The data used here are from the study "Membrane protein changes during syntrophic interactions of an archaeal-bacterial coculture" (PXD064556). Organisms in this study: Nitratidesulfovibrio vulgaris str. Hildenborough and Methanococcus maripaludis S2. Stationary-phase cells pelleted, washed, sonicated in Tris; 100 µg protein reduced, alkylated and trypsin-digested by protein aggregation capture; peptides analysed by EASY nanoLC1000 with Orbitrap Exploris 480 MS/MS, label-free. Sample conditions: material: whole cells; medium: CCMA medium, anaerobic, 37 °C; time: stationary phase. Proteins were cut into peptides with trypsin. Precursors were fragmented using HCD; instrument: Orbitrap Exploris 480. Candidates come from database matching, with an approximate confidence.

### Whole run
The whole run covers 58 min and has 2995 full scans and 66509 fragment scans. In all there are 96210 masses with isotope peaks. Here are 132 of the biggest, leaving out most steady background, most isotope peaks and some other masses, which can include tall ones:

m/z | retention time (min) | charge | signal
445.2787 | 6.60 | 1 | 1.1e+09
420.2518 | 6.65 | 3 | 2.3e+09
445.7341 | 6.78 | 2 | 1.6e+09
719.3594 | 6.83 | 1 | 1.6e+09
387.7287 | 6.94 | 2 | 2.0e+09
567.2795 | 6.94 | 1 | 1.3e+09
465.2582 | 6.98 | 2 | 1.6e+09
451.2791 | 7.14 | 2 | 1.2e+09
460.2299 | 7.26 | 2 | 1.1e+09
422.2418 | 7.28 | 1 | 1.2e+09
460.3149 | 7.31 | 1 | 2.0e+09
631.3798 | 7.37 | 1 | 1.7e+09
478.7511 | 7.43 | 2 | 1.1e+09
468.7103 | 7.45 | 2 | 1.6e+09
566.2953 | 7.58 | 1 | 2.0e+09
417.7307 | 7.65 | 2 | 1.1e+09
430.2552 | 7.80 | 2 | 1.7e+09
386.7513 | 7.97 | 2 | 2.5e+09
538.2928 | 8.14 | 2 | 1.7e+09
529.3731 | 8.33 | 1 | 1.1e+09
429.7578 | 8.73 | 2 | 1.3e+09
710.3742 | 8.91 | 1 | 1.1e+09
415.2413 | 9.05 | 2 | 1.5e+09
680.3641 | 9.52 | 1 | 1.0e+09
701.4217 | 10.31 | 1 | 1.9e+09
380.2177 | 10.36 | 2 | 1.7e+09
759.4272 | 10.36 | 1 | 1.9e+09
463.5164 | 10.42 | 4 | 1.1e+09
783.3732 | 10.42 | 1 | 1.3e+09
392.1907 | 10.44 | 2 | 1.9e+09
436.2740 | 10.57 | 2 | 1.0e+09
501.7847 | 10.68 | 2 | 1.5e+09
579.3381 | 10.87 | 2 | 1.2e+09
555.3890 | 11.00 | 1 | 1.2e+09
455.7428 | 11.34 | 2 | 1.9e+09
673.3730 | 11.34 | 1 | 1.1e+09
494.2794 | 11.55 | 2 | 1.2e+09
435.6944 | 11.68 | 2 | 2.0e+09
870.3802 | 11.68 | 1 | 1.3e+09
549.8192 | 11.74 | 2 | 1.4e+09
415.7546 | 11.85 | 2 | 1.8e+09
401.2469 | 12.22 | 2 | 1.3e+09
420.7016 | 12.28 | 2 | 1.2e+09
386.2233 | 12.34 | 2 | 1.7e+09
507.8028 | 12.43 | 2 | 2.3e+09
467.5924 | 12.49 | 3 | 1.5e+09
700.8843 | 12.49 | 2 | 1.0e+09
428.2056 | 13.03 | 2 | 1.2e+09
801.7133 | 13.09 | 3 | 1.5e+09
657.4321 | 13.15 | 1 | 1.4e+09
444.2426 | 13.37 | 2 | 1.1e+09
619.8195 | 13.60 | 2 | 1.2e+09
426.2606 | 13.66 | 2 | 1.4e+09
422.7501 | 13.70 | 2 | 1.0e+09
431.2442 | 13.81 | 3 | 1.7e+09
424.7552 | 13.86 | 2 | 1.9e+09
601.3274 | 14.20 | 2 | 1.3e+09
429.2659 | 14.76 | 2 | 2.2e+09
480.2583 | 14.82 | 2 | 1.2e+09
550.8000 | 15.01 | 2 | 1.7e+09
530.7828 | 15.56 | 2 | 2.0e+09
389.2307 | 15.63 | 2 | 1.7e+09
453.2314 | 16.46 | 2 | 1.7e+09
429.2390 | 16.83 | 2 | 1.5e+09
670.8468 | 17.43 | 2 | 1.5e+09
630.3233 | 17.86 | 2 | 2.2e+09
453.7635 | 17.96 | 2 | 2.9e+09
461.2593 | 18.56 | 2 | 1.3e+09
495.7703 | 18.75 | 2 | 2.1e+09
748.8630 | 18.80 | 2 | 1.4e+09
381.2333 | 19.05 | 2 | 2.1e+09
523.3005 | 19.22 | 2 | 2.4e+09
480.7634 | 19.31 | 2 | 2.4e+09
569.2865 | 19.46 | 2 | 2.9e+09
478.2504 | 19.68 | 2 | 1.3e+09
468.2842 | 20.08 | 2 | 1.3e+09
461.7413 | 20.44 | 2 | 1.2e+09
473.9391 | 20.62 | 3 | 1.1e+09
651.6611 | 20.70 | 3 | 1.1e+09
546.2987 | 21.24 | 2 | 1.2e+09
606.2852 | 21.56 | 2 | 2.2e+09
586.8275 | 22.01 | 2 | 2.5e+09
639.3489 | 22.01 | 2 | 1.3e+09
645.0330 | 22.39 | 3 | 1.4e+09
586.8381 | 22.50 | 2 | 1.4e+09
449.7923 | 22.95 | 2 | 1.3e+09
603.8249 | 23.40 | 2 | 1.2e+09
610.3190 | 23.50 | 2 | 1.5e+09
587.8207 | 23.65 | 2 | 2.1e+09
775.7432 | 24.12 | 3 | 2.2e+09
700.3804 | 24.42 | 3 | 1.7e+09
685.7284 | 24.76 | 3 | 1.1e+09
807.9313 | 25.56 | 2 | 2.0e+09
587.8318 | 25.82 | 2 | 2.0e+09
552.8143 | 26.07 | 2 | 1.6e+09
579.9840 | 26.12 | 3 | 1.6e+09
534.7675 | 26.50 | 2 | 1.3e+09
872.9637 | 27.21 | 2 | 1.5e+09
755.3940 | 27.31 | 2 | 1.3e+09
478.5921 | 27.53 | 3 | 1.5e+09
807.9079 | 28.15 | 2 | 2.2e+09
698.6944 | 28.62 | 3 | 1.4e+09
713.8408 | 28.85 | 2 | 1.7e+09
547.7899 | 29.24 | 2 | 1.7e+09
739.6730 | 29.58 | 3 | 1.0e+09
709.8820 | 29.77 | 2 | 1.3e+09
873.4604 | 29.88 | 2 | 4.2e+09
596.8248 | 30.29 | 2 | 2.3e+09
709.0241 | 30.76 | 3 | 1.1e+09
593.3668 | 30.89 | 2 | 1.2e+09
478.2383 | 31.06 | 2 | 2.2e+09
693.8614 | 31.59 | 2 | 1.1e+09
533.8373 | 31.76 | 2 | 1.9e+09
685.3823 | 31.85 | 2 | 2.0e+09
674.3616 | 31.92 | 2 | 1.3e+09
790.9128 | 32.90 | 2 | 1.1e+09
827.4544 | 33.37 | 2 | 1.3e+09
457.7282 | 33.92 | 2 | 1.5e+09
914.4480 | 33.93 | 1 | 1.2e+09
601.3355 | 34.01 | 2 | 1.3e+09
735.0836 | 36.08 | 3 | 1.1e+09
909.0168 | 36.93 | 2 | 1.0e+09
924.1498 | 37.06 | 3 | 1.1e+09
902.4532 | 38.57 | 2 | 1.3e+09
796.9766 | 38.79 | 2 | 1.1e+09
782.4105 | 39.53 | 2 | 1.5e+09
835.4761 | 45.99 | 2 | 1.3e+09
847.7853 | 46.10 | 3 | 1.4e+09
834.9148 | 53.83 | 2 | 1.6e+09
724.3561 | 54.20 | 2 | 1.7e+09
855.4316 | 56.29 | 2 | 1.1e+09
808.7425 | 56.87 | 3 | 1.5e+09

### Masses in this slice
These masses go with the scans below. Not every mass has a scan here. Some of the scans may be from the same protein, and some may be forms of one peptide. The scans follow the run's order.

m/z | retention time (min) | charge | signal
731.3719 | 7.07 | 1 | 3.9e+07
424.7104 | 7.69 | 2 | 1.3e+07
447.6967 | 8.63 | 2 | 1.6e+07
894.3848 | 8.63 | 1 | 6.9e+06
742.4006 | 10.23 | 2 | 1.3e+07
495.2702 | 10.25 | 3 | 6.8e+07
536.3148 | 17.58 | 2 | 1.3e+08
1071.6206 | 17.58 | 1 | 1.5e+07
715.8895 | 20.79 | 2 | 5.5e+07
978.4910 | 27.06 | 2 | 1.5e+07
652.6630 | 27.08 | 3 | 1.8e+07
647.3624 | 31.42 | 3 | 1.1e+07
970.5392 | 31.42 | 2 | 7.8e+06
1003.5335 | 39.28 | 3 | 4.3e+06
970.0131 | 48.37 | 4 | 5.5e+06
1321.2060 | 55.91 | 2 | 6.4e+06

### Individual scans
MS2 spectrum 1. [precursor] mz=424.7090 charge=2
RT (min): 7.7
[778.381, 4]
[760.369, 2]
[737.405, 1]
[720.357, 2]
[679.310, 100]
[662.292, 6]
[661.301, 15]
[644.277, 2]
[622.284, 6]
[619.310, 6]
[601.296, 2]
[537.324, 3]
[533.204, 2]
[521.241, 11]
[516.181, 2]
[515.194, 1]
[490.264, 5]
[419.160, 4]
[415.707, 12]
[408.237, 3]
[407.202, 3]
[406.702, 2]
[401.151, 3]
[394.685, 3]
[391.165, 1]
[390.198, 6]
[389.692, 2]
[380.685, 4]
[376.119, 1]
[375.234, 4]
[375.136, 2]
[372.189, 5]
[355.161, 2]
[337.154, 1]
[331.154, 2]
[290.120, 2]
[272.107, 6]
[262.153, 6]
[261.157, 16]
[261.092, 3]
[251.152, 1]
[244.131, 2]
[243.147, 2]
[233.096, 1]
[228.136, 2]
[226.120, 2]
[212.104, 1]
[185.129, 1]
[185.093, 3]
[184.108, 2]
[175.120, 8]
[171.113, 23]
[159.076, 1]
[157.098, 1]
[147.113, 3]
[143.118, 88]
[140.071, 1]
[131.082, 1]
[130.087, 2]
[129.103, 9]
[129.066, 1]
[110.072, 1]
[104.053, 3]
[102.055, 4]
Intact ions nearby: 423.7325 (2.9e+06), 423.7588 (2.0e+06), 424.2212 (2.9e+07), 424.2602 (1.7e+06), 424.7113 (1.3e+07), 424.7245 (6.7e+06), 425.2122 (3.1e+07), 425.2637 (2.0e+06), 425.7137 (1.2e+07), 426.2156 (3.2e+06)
Candidate peptides:
1. QTEDISR | 0.90
Protein: Methyl-accepting chemotaxis protein (DVU_3082, Q726M4, Nitratidesulfovibrio vulgaris)
Matched peaks:
102.06: immonium E
175.12: y1
212.10: b2-H2O
262.15: y2
375.23: y3
415.71: p-H2O(2+)
490.26: y4
601.30: y5-H2O
619.31: y5
720.36: y6

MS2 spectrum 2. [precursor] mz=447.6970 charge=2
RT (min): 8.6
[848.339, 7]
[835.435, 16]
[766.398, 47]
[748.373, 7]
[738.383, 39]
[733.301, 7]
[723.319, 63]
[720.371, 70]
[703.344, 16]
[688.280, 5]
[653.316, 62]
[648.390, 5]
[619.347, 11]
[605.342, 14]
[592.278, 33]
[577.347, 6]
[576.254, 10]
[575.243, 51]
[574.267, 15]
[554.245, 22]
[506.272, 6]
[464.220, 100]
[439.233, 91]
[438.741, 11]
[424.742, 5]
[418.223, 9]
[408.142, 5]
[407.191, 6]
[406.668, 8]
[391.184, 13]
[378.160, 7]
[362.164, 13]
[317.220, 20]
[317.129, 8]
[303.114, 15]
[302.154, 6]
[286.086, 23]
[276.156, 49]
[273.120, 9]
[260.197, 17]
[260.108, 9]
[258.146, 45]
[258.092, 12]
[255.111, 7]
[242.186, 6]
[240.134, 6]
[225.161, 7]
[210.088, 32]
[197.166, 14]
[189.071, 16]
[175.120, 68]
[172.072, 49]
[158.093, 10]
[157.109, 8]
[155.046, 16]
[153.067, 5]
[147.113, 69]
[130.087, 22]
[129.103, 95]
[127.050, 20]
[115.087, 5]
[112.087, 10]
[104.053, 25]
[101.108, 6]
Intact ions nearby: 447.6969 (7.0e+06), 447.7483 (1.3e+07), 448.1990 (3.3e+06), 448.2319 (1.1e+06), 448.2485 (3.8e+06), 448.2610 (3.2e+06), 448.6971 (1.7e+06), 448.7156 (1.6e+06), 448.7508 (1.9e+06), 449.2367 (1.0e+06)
Candidate peptides:
1. GNMQGMEK | 0.99
Protein: Methyl-accepting chemotaxis protein (DVU_3082, Q726M4, Nitratidesulfovibrio vulgaris)
Matched peaks:
101.11: immonium K
104.05: immonium M
129.10: y1-H2O
130.09: y1-NH3
147.11: y1
155.05: b2-NH3
172.07: b2
258.15: y2-H2O
276.16: y2
286.09: b3-NH3
303.11: b3
317.13: int. MQG
362.16: y6(2+)
464.22: y4
574.27: y5-H2O
592.28: y5
723.32: y6
Probably mixed in: KIVYDEK (2+), giving b2 242.19, y3 391.18, y4 554.25, b5 619.35, y5 653.32, y6 766.40

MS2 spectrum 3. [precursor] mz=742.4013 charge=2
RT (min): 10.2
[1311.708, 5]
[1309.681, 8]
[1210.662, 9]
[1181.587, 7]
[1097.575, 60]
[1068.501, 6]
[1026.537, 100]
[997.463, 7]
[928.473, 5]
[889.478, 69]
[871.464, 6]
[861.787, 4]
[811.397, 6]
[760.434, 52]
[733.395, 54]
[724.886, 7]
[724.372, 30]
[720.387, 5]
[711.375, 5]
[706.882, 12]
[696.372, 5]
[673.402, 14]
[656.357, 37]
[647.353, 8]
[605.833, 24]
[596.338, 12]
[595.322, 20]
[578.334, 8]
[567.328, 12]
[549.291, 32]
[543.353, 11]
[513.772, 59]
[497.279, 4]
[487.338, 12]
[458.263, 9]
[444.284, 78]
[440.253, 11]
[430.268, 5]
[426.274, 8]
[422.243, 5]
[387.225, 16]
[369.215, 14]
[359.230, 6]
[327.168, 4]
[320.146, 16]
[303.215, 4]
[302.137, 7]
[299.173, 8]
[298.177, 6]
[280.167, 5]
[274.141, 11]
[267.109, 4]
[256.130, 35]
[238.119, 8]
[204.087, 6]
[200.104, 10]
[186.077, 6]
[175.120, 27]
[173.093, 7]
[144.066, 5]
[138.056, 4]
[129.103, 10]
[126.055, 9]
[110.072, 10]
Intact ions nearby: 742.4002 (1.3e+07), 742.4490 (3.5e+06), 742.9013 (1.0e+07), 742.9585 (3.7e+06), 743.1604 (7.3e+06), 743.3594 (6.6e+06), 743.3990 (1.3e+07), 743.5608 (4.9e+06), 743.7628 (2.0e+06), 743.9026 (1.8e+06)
Candidate peptides:
1. ATTLAHESGEALKR | 0.99
Protein: Methyl-accepting chemotaxis protein (DVU_3082, Q726M4, Nitratidesulfovibrio vulgaris)
Matched peaks:
110.07: immonium H
173.09: b2
175.12: y1
256.13: b3-H2O
267.11: int. HE
274.14: b3
303.22: y2
359.23: a4
369.22: b4-H2O
387.23: b4
430.27: a5
440.25: b5-H2O
458.26: b5
487.34: y4
513.77: y9(2+)
549.29: y10(2+)
567.33: a6
595.32: b6
605.83: y11(2+)
647.35: y12-H2O(2+)
656.36: y12(2+)
673.40: y6
696.37: a7
706.88: y13(2+)
724.37: b7
733.40: p-H2O(2+)
760.43: y7
811.40: b8
871.46: y8-H2O
889.48: y8
997.46: b10
1026.54: y9
1068.50: b11
1097.58: y10
1181.59: b12
1210.66: y11
1309.68: b13
1311.71: y12

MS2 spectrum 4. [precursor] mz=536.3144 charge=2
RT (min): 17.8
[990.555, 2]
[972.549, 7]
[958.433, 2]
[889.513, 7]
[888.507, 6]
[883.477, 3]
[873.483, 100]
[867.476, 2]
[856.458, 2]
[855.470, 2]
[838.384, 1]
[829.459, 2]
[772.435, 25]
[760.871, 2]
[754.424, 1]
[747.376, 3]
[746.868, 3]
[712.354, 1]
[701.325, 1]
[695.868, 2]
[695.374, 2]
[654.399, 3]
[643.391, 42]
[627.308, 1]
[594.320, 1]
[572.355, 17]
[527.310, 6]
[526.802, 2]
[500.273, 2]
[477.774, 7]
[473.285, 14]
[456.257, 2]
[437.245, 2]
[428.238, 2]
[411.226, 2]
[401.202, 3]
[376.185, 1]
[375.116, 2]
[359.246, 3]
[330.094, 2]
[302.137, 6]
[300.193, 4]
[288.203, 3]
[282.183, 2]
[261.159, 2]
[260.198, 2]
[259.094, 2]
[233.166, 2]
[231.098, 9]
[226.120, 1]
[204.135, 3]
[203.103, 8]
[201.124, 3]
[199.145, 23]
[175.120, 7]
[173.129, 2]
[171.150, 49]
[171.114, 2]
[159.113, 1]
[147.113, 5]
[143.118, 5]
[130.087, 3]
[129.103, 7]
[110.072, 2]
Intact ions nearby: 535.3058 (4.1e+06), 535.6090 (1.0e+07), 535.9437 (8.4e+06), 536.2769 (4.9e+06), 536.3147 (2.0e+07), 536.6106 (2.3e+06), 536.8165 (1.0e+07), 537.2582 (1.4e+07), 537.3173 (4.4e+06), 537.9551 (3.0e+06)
Candidate peptides:
1. VVTEAVNAIR | 0.99
Protein: Methyl-accepting chemotaxis protein (DVU_3082, Q726M4, Nitratidesulfovibrio vulgaris)
Matched peaks:
143.12: int. AV-CO
171.11: int. AV
171.15: a2
173.13: int. VT-CO
175.12: y1
199.15: b2
201.12: int. VT
203.10: int. TE-CO
231.10: int. TE
282.18: b3-H2O
288.20: y2
300.19: b3
302.14: int. TEA
359.25: y3
401.20: int. VTEA
411.23: b4-H2O
428.24: y8-H2O(2+)
437.25: y8(2+)
456.26: y4-NH3
473.29: y4
477.77: y9-H2O(2+)
500.27: b5
527.31: p-H2O(2+)
572.36: y5
643.39: y6
695.37: b7-H2O
754.42: y7-H2O
772.44: y7
855.47: y8-H2O
856.46: y8-NH3
873.48: y8
972.55: y9

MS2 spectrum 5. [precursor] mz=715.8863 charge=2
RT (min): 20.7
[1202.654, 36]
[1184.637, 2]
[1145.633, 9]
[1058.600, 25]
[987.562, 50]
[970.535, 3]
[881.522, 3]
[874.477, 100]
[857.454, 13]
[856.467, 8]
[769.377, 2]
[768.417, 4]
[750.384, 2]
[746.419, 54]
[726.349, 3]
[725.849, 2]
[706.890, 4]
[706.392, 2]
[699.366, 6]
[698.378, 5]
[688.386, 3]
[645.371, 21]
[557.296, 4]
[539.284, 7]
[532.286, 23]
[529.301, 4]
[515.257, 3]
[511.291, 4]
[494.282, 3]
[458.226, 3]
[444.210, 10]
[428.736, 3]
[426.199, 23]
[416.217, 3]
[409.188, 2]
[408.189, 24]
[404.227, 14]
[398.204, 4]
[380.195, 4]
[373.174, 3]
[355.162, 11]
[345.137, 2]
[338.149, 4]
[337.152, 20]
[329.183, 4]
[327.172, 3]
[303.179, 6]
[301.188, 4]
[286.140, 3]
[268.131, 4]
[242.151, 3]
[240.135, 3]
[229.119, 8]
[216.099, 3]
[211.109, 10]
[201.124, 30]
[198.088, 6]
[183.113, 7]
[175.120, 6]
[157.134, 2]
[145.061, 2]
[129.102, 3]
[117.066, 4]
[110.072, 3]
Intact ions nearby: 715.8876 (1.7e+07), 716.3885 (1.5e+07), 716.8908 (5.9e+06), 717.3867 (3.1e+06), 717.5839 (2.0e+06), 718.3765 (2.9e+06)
Candidate peptides:
1. EVGSAIQTIQTGAR | 0.99
Protein: Methyl-accepting chemotaxis protein (DVU_3082, Q726M4, Nitratidesulfovibrio vulgaris)
Matched peaks:
117.07: int. GS-CO
145.06: int. GS
175.12: y1
198.09: int. GSA-H2O
201.12: a2
211.11: b2-H2O
216.10: int. GSA
229.12: b2
242.15: int. IQ
268.13: b3-H2O
286.14: b3
303.18: y3
329.18: int. GSAI
355.16: b4-H2O
373.17: b4
404.23: y4
416.22: a5
426.20: b5-H2O
428.74: y8-H2O(2+)
444.21: b5
494.28: y9(2+)
515.26: y5-NH3
529.30: a6
532.29: y5
539.28: b6-H2O
557.30: b6
645.37: y6
746.42: y7
769.38: b8-NH3
856.47: y8-H2O
857.45: y8-NH3
874.48: y8
970.54: y9-NH3
987.56: y9
1058.60: y10
1145.63: y11
1184.64: y12-H2O
1202.65: y12

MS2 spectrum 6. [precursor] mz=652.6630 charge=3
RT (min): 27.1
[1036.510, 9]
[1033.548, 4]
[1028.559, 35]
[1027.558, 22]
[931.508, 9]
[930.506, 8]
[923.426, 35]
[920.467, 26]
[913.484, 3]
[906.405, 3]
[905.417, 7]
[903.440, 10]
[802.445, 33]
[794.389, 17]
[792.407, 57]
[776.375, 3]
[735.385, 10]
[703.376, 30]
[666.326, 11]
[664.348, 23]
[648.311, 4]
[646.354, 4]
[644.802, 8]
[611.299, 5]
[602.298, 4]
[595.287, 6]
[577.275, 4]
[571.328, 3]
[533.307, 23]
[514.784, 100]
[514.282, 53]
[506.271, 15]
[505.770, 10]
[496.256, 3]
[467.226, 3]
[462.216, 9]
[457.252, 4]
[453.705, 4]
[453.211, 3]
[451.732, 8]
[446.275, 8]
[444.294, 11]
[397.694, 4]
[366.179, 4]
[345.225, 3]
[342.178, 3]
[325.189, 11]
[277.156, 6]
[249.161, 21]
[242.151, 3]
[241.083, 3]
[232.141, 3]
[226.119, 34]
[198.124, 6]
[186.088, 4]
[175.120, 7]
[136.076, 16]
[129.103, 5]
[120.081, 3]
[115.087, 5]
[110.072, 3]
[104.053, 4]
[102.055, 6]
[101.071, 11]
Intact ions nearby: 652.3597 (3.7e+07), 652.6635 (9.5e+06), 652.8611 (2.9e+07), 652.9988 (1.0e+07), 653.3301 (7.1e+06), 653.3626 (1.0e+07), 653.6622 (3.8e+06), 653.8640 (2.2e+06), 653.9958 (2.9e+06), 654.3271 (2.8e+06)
Candidate peptides:
1. EVHTQAQELQGAMSTLGR | 0.99
Protein: Methyl-accepting chemotaxis protein (DVU_3082, Q726M4, Nitratidesulfovibrio vulgaris)
Matched peaks:
101.07: immonium Q
102.06: a1
104.05: immonium M
110.07: immonium H
175.12: y1
186.09: int. QG
232.14: y2
242.15: int. LQ
345.23: y3
366.18: b3
397.69: b7(2+)
446.28: y4
451.73: y9-H2O(2+)
453.21: b8-H2O(2+)
453.71: b8-NH3(2+)
462.22: b8(2+)
467.23: b4
533.31: y5
577.28: b5-H2O
595.29: b5
602.30: b11-H2O(2+)
611.30: b11(2+)
648.31: b6-H2O
664.35: y6
666.33: b6
735.39: y7
776.38: b7-H2O
792.41: y8
794.39: b7
903.44: y9-NH3
905.42: b8-H2O
906.41: b8-NH3
920.47: y9
923.43: b8
1033.55: y10
1036.51: b9
Probably mixed in: YLPQVGSDLGVR (2+), giving b2 277.16, y4 444.29, y6 646.35, y7 703.38, y8 802.45, y9 930.51, y10 1027.56

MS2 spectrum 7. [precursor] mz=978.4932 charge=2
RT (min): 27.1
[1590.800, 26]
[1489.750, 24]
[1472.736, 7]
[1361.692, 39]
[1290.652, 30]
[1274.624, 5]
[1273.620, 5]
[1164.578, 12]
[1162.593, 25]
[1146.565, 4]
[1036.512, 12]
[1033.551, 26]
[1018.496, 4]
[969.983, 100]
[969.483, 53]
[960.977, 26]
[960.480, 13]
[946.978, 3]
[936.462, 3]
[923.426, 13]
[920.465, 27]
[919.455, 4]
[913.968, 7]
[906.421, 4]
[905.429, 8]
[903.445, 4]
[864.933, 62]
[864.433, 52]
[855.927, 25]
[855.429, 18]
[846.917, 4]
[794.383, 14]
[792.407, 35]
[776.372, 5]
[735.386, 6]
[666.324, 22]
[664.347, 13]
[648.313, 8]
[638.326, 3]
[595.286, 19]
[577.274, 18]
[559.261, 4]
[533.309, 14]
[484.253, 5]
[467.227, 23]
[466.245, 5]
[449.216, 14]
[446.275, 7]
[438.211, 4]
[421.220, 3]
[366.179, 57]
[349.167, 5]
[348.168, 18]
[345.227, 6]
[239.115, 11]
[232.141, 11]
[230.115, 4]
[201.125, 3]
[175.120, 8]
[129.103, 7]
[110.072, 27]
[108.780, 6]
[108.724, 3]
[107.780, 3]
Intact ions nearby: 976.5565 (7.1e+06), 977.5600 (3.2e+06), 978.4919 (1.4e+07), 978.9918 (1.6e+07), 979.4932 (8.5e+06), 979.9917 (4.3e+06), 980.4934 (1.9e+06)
The same neutral mass as scan 6, in a different charge state and at about the same time. The peaks in common include scan 6's y3, y4, y5, y6, y7, y8, y9 and y10.
Candidate peptides:
1. EVHTQAQELQGAMSTLGR | 0.99
Protein: Methyl-accepting chemotaxis protein (DVU_3082, Q726M4, Nitratidesulfovibrio vulgaris)
Matched peaks:
110.07: immonium H
175.12: y1
201.13: a2
230.12: int. TQ
232.14: y2
239.12: int. HT
345.23: y3
348.17: b3-H2O
366.18: b3
438.21: int. HTQA
446.28: y4
449.22: b4-H2O
466.25: int. VHTQ
467.23: b4
533.31: y5
577.27: b5-H2O
595.29: b5
638.33: a6
648.31: b6-H2O
664.35: y6
666.32: b6
735.39: y7
776.37: b7-H2O
792.41: y8
794.38: b7
855.43: y16-H2O(2+)
855.93: y16-NH3(2+)
864.43: y16(2+)
864.93: y16(2+) M+1
903.45: y9-NH3
913.97: y17(2+)
920.47: y9
923.43: b8
969.48: p-H2O(2+)
969.98: p-NH3(2+)
1018.50: b9-H2O
1033.55: y10
1036.51: b9
1146.57: b10-H2O
1162.59: y11
1164.58: b10
1273.62: y12-NH3
1274.62: b12-H2O
1290.65: y12
1361.69: y13
1472.74: y14-NH3
1489.75: y14
1590.80: y15

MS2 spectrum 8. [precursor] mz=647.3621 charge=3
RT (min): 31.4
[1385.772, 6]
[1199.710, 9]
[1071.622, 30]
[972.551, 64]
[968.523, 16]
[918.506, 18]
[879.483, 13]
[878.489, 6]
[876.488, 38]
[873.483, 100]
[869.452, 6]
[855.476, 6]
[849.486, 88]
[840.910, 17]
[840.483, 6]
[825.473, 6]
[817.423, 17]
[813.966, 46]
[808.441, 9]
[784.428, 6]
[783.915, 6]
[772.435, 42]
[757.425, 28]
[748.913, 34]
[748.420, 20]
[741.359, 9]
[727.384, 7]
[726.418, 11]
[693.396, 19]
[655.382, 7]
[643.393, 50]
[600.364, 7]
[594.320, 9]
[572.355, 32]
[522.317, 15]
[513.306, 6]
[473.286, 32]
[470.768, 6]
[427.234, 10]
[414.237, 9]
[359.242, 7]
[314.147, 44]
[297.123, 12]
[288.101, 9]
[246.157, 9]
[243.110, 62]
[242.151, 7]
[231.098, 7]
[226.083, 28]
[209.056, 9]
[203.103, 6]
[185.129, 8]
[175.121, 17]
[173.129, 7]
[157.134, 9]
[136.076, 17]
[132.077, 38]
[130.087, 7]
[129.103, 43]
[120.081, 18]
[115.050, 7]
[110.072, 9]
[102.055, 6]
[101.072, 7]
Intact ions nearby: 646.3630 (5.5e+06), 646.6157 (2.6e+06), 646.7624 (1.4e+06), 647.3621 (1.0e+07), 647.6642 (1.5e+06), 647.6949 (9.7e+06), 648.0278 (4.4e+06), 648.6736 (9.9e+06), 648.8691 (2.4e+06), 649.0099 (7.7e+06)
Relative to scan 4, the neutral mass is about 868.45 Da heavier. The peaks in common include that scan's y1, y3, y4, y5, y6, y7, y8 and y9.
Candidate peptides:
1. NQALQGEKVVTEAVNAIR | 0.99
Protein: Methyl-accepting chemotaxis protein (DVU_3082, Q726M4, Nitratidesulfovibrio vulgaris)
Matched peaks:
101.07: immonium Q
102.06: immonium E
157.13: int. AL-CO
175.12: y1
185.13: int. AL
203.10: int. TE-CO
226.08: b2-NH3
231.10: int. TE
242.15: int. LQ
243.11: b2
297.12: b3-NH3
314.15: b3
359.24: y3
414.24: int. GEKV
427.23: b4
473.29: y4
572.36: y5
600.36: y11(2+)
643.39: y6
693.40: y13(2+)
741.36: b7
748.42: y14-H2O(2+)
748.91: y14-NH3(2+)
757.43: y14(2+)
772.44: y7
813.97: y15(2+)
840.48: y16-H2O(2+)
849.49: y16(2+)
855.48: y8-H2O
869.45: b8
873.48: y8
968.52: b9
972.55: y9
1071.62: y10
1199.71: y11
1385.77: y13

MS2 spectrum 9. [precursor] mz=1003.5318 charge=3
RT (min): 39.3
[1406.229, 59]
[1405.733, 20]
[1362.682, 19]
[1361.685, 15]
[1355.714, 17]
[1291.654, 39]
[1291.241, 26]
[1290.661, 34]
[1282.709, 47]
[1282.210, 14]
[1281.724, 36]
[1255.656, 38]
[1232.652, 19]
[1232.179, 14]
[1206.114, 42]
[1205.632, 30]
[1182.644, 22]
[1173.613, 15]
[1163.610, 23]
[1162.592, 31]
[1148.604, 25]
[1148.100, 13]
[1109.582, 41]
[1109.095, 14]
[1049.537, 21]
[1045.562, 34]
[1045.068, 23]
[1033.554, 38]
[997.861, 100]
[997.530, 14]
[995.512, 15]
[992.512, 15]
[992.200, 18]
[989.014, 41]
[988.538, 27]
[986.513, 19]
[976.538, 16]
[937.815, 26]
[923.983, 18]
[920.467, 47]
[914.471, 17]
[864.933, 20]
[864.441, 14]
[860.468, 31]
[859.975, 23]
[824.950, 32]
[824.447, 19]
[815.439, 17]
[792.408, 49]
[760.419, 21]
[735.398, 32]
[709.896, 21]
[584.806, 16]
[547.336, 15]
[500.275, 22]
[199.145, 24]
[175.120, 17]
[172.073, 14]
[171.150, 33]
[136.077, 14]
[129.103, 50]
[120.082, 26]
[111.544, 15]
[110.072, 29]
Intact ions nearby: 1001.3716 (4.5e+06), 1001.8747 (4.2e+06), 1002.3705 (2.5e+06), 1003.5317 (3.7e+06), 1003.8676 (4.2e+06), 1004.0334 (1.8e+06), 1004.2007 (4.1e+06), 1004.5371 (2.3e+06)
Relative to scan 7, the neutral mass is about 1052.60 Da heavier. The peaks in common include that scan's y7, y8, y9, y10, y11, y12, y13 and y16(2+).
Candidate peptides:
1. VVTEAVNAIREVHTQAQELQGAMSTLGR | 0.99
Protein: Methyl-accepting chemotaxis protein (DVU_3082, Q726M4, Nitratidesulfovibrio vulgaris)
Matched peaks:
110.07: immonium H
171.15: a2
175.12: y1
199.15: b2
500.28: b5
709.90: b13(2+)
735.40: y7
760.42: b14(2+)
792.41: y8
815.44: b15-H2O(2+)
824.45: b15(2+)
824.95: b15(2+) M+1
859.98: b16(2+)
864.44: y16(2+)
920.47: y9
923.98: b17(2+)
988.54: b18(2+)
997.53: p-H2O(3+)
997.86: p-NH3(3+)
1033.55: y10
1045.07: b19(2+)
1045.56: b19(2+) M+1
1109.10: b20(2+)
1148.60: y21(2+)
1162.59: y11
1182.64: b11
1205.63: y22(2+)
1281.72: b12
1290.66: y12
1291.65: y12 M+1
1361.69: y13
1362.68: y13 M+1
1405.73: y26(2+)
1406.23: y26(2+) M+1

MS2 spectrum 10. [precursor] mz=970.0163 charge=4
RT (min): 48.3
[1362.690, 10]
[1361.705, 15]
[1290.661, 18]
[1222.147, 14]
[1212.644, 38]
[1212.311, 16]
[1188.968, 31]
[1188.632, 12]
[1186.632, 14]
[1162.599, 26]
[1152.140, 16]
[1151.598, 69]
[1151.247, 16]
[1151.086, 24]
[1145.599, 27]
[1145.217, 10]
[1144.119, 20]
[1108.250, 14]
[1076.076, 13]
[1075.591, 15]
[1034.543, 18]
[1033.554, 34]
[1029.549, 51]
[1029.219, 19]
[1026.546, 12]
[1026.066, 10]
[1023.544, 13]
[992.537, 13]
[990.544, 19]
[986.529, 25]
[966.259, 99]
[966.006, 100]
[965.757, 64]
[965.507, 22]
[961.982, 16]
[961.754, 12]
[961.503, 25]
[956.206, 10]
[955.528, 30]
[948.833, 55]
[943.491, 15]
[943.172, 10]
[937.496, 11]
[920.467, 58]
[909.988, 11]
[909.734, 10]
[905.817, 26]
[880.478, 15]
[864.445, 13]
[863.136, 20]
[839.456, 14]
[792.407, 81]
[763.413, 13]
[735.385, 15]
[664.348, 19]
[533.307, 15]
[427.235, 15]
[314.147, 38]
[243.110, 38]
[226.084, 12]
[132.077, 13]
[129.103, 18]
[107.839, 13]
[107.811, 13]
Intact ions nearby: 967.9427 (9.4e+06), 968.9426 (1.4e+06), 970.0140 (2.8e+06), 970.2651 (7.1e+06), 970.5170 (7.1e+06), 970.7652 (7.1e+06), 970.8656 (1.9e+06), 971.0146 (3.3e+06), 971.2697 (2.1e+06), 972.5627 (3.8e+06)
Against scan 9, the neutral mass is about 868.46 Da heavier. Shared peaks include that scan's y7, y8, y9, y10, y11, y12, y13 and y16(2+). Shifted by that mass, divided by the ion's charge: scan 9's b13(2+) to 1144.12 (b21(2+) here).
Candidate peptides:
1. NQALQGEKVVTEAVNAIREVHTQAQELQGAMSTLGR | 0.90
Protein: Methyl-accepting chemotaxis protein (DVU_3082, Q726M4, Nitratidesulfovibrio vulgaris)
Matched peaks:
226.08: b2-NH3
243.11: b2
314.15: b3
427.24: b4
533.31: y5
664.35: y6
735.39: y7
792.41: y8
839.46: b23(3+)
863.14: b24(3+)
864.45: y16(2+)
905.82: b25(3+)
920.47: y9
937.50: y26(3+)
948.83: b26(3+)
965.51: p-H2O(4+)
965.76: p-NH3(4+)
966.01: p-NH3(4+) M+1
966.26: p-NH3(4+) M+2
986.53: b27(3+)
1026.07: b19(2+)
1029.22: b28(3+)
1029.55: b28(3+) M+1
1033.55: y10
1075.59: b20(2+)
1108.25: y31(3+)
1144.12: b21(2+)
1151.60: b11-NH3
1162.60: y11
1188.63: y33(3+)
1188.97: y33(3+) M+1
1212.31: y34(3+)
1212.64: y34(3+) M+1
1290.66: y12
1361.71: y13

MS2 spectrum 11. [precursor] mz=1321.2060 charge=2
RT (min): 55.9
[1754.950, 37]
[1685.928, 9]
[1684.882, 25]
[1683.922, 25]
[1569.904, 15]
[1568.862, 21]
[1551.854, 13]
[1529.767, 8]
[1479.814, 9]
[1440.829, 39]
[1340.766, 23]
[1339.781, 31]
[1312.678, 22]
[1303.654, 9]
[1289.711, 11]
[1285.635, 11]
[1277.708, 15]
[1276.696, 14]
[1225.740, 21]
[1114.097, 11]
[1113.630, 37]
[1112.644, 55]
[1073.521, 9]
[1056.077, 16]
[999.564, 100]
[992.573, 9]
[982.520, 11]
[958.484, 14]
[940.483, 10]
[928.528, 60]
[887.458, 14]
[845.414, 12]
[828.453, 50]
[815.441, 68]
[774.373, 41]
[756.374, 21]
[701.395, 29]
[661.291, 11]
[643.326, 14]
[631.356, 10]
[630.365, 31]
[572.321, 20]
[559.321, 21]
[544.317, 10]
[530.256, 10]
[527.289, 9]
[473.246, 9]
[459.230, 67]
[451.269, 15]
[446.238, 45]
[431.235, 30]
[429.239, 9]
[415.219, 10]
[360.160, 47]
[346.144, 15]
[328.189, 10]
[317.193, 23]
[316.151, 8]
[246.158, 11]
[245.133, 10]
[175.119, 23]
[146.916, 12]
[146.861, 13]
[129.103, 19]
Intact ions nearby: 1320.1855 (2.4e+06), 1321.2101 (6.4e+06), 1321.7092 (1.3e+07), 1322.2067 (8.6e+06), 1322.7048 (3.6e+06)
Candidate peptides:
1. IMDVISDIADQTNLLALNAAIEAAR | 0.99
Protein: Methyl-accepting chemotaxis protein (DVU_3082, Q726M4, Nitratidesulfovibrio vulgaris)
Matched peaks:
175.12: y1
245.13: b2
246.16: y2
316.15: int. ISD
317.19: y3
328.19: int. DVI
346.14: int. MDV
360.16: b3
415.22: int. DVIS
429.24: int. ISDI
431.24: a4
446.24: y4
459.23: b4
544.32: a5
559.32: y5
572.32: b5
630.37: y6
701.40: y7
756.37: b7-H2O
774.37: b7
815.44: y8
887.46: b8
928.53: y9
940.48: b9-H2O
958.48: b9
982.52: y10-NH3
999.56: y10
1073.52: b10
1112.64: y11
1225.74: y12
1312.68: p-NH3(2+)
1339.78: y13
1440.83: y14
1529.77: b14
1551.85: y15-NH3
1568.86: y15
1683.92: y16
1754.95: y17

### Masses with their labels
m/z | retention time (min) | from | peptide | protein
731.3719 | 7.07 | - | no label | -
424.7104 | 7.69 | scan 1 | QTEDISR | Methyl-accepting chemotaxis protein (Q726M4)
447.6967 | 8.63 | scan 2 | GNMQGMEK | Methyl-accepting chemotaxis protein (Q726M4)
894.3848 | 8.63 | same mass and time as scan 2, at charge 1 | GNMQGMEK | Methyl-accepting chemotaxis protein (Q726M4)
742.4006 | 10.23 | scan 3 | ATTLAHESGEALKR | Methyl-accepting chemotaxis protein (Q726M4)
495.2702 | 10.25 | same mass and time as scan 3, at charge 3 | ATTLAHESGEALKR | Methyl-accepting chemotaxis protein (Q726M4)
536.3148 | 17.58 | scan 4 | VVTEAVNAIR | Methyl-accepting chemotaxis protein (Q726M4)
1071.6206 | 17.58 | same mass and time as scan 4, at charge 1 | VVTEAVNAIR | Methyl-accepting chemotaxis protein (Q726M4)
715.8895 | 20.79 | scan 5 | EVGSAIQTIQTGAR | Methyl-accepting chemotaxis protein (Q726M4)
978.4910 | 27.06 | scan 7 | EVHTQAQELQGAMSTLGR | Methyl-accepting chemotaxis protein (Q726M4)
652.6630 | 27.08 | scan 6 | EVHTQAQELQGAMSTLGR | Methyl-accepting chemotaxis protein (Q726M4)
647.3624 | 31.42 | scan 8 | NQALQGEKVVTEAVNAIR | Methyl-accepting chemotaxis protein (Q726M4)
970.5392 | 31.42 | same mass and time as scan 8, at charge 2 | NQALQGEKVVTEAVNAIR | Methyl-accepting chemotaxis protein (Q726M4)
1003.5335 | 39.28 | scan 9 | VVTEAVNAIREVHTQAQELQGAMSTLGR | Methyl-accepting chemotaxis protein (Q726M4)
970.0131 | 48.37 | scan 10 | NQALQGEKVVTEAVNAIREVHTQAQELQGAMSTLGR | Methyl-accepting chemotaxis protein (Q726M4)
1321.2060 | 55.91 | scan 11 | IMDVISDIADQTNLLALNAAIEAAR | Methyl-accepting chemotaxis protein (Q726M4)

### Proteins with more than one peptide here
- Scans 1, 2, 3, 4, 5, 6, 7, 8, 9, 10 and 11: 10 peptides of Methyl-accepting chemotaxis protein (DVU_3082, Q726M4, Nitratidesulfovibrio vulgaris). These scans cover residues 373-440, 468-489 and 497-510 of its 587 residues.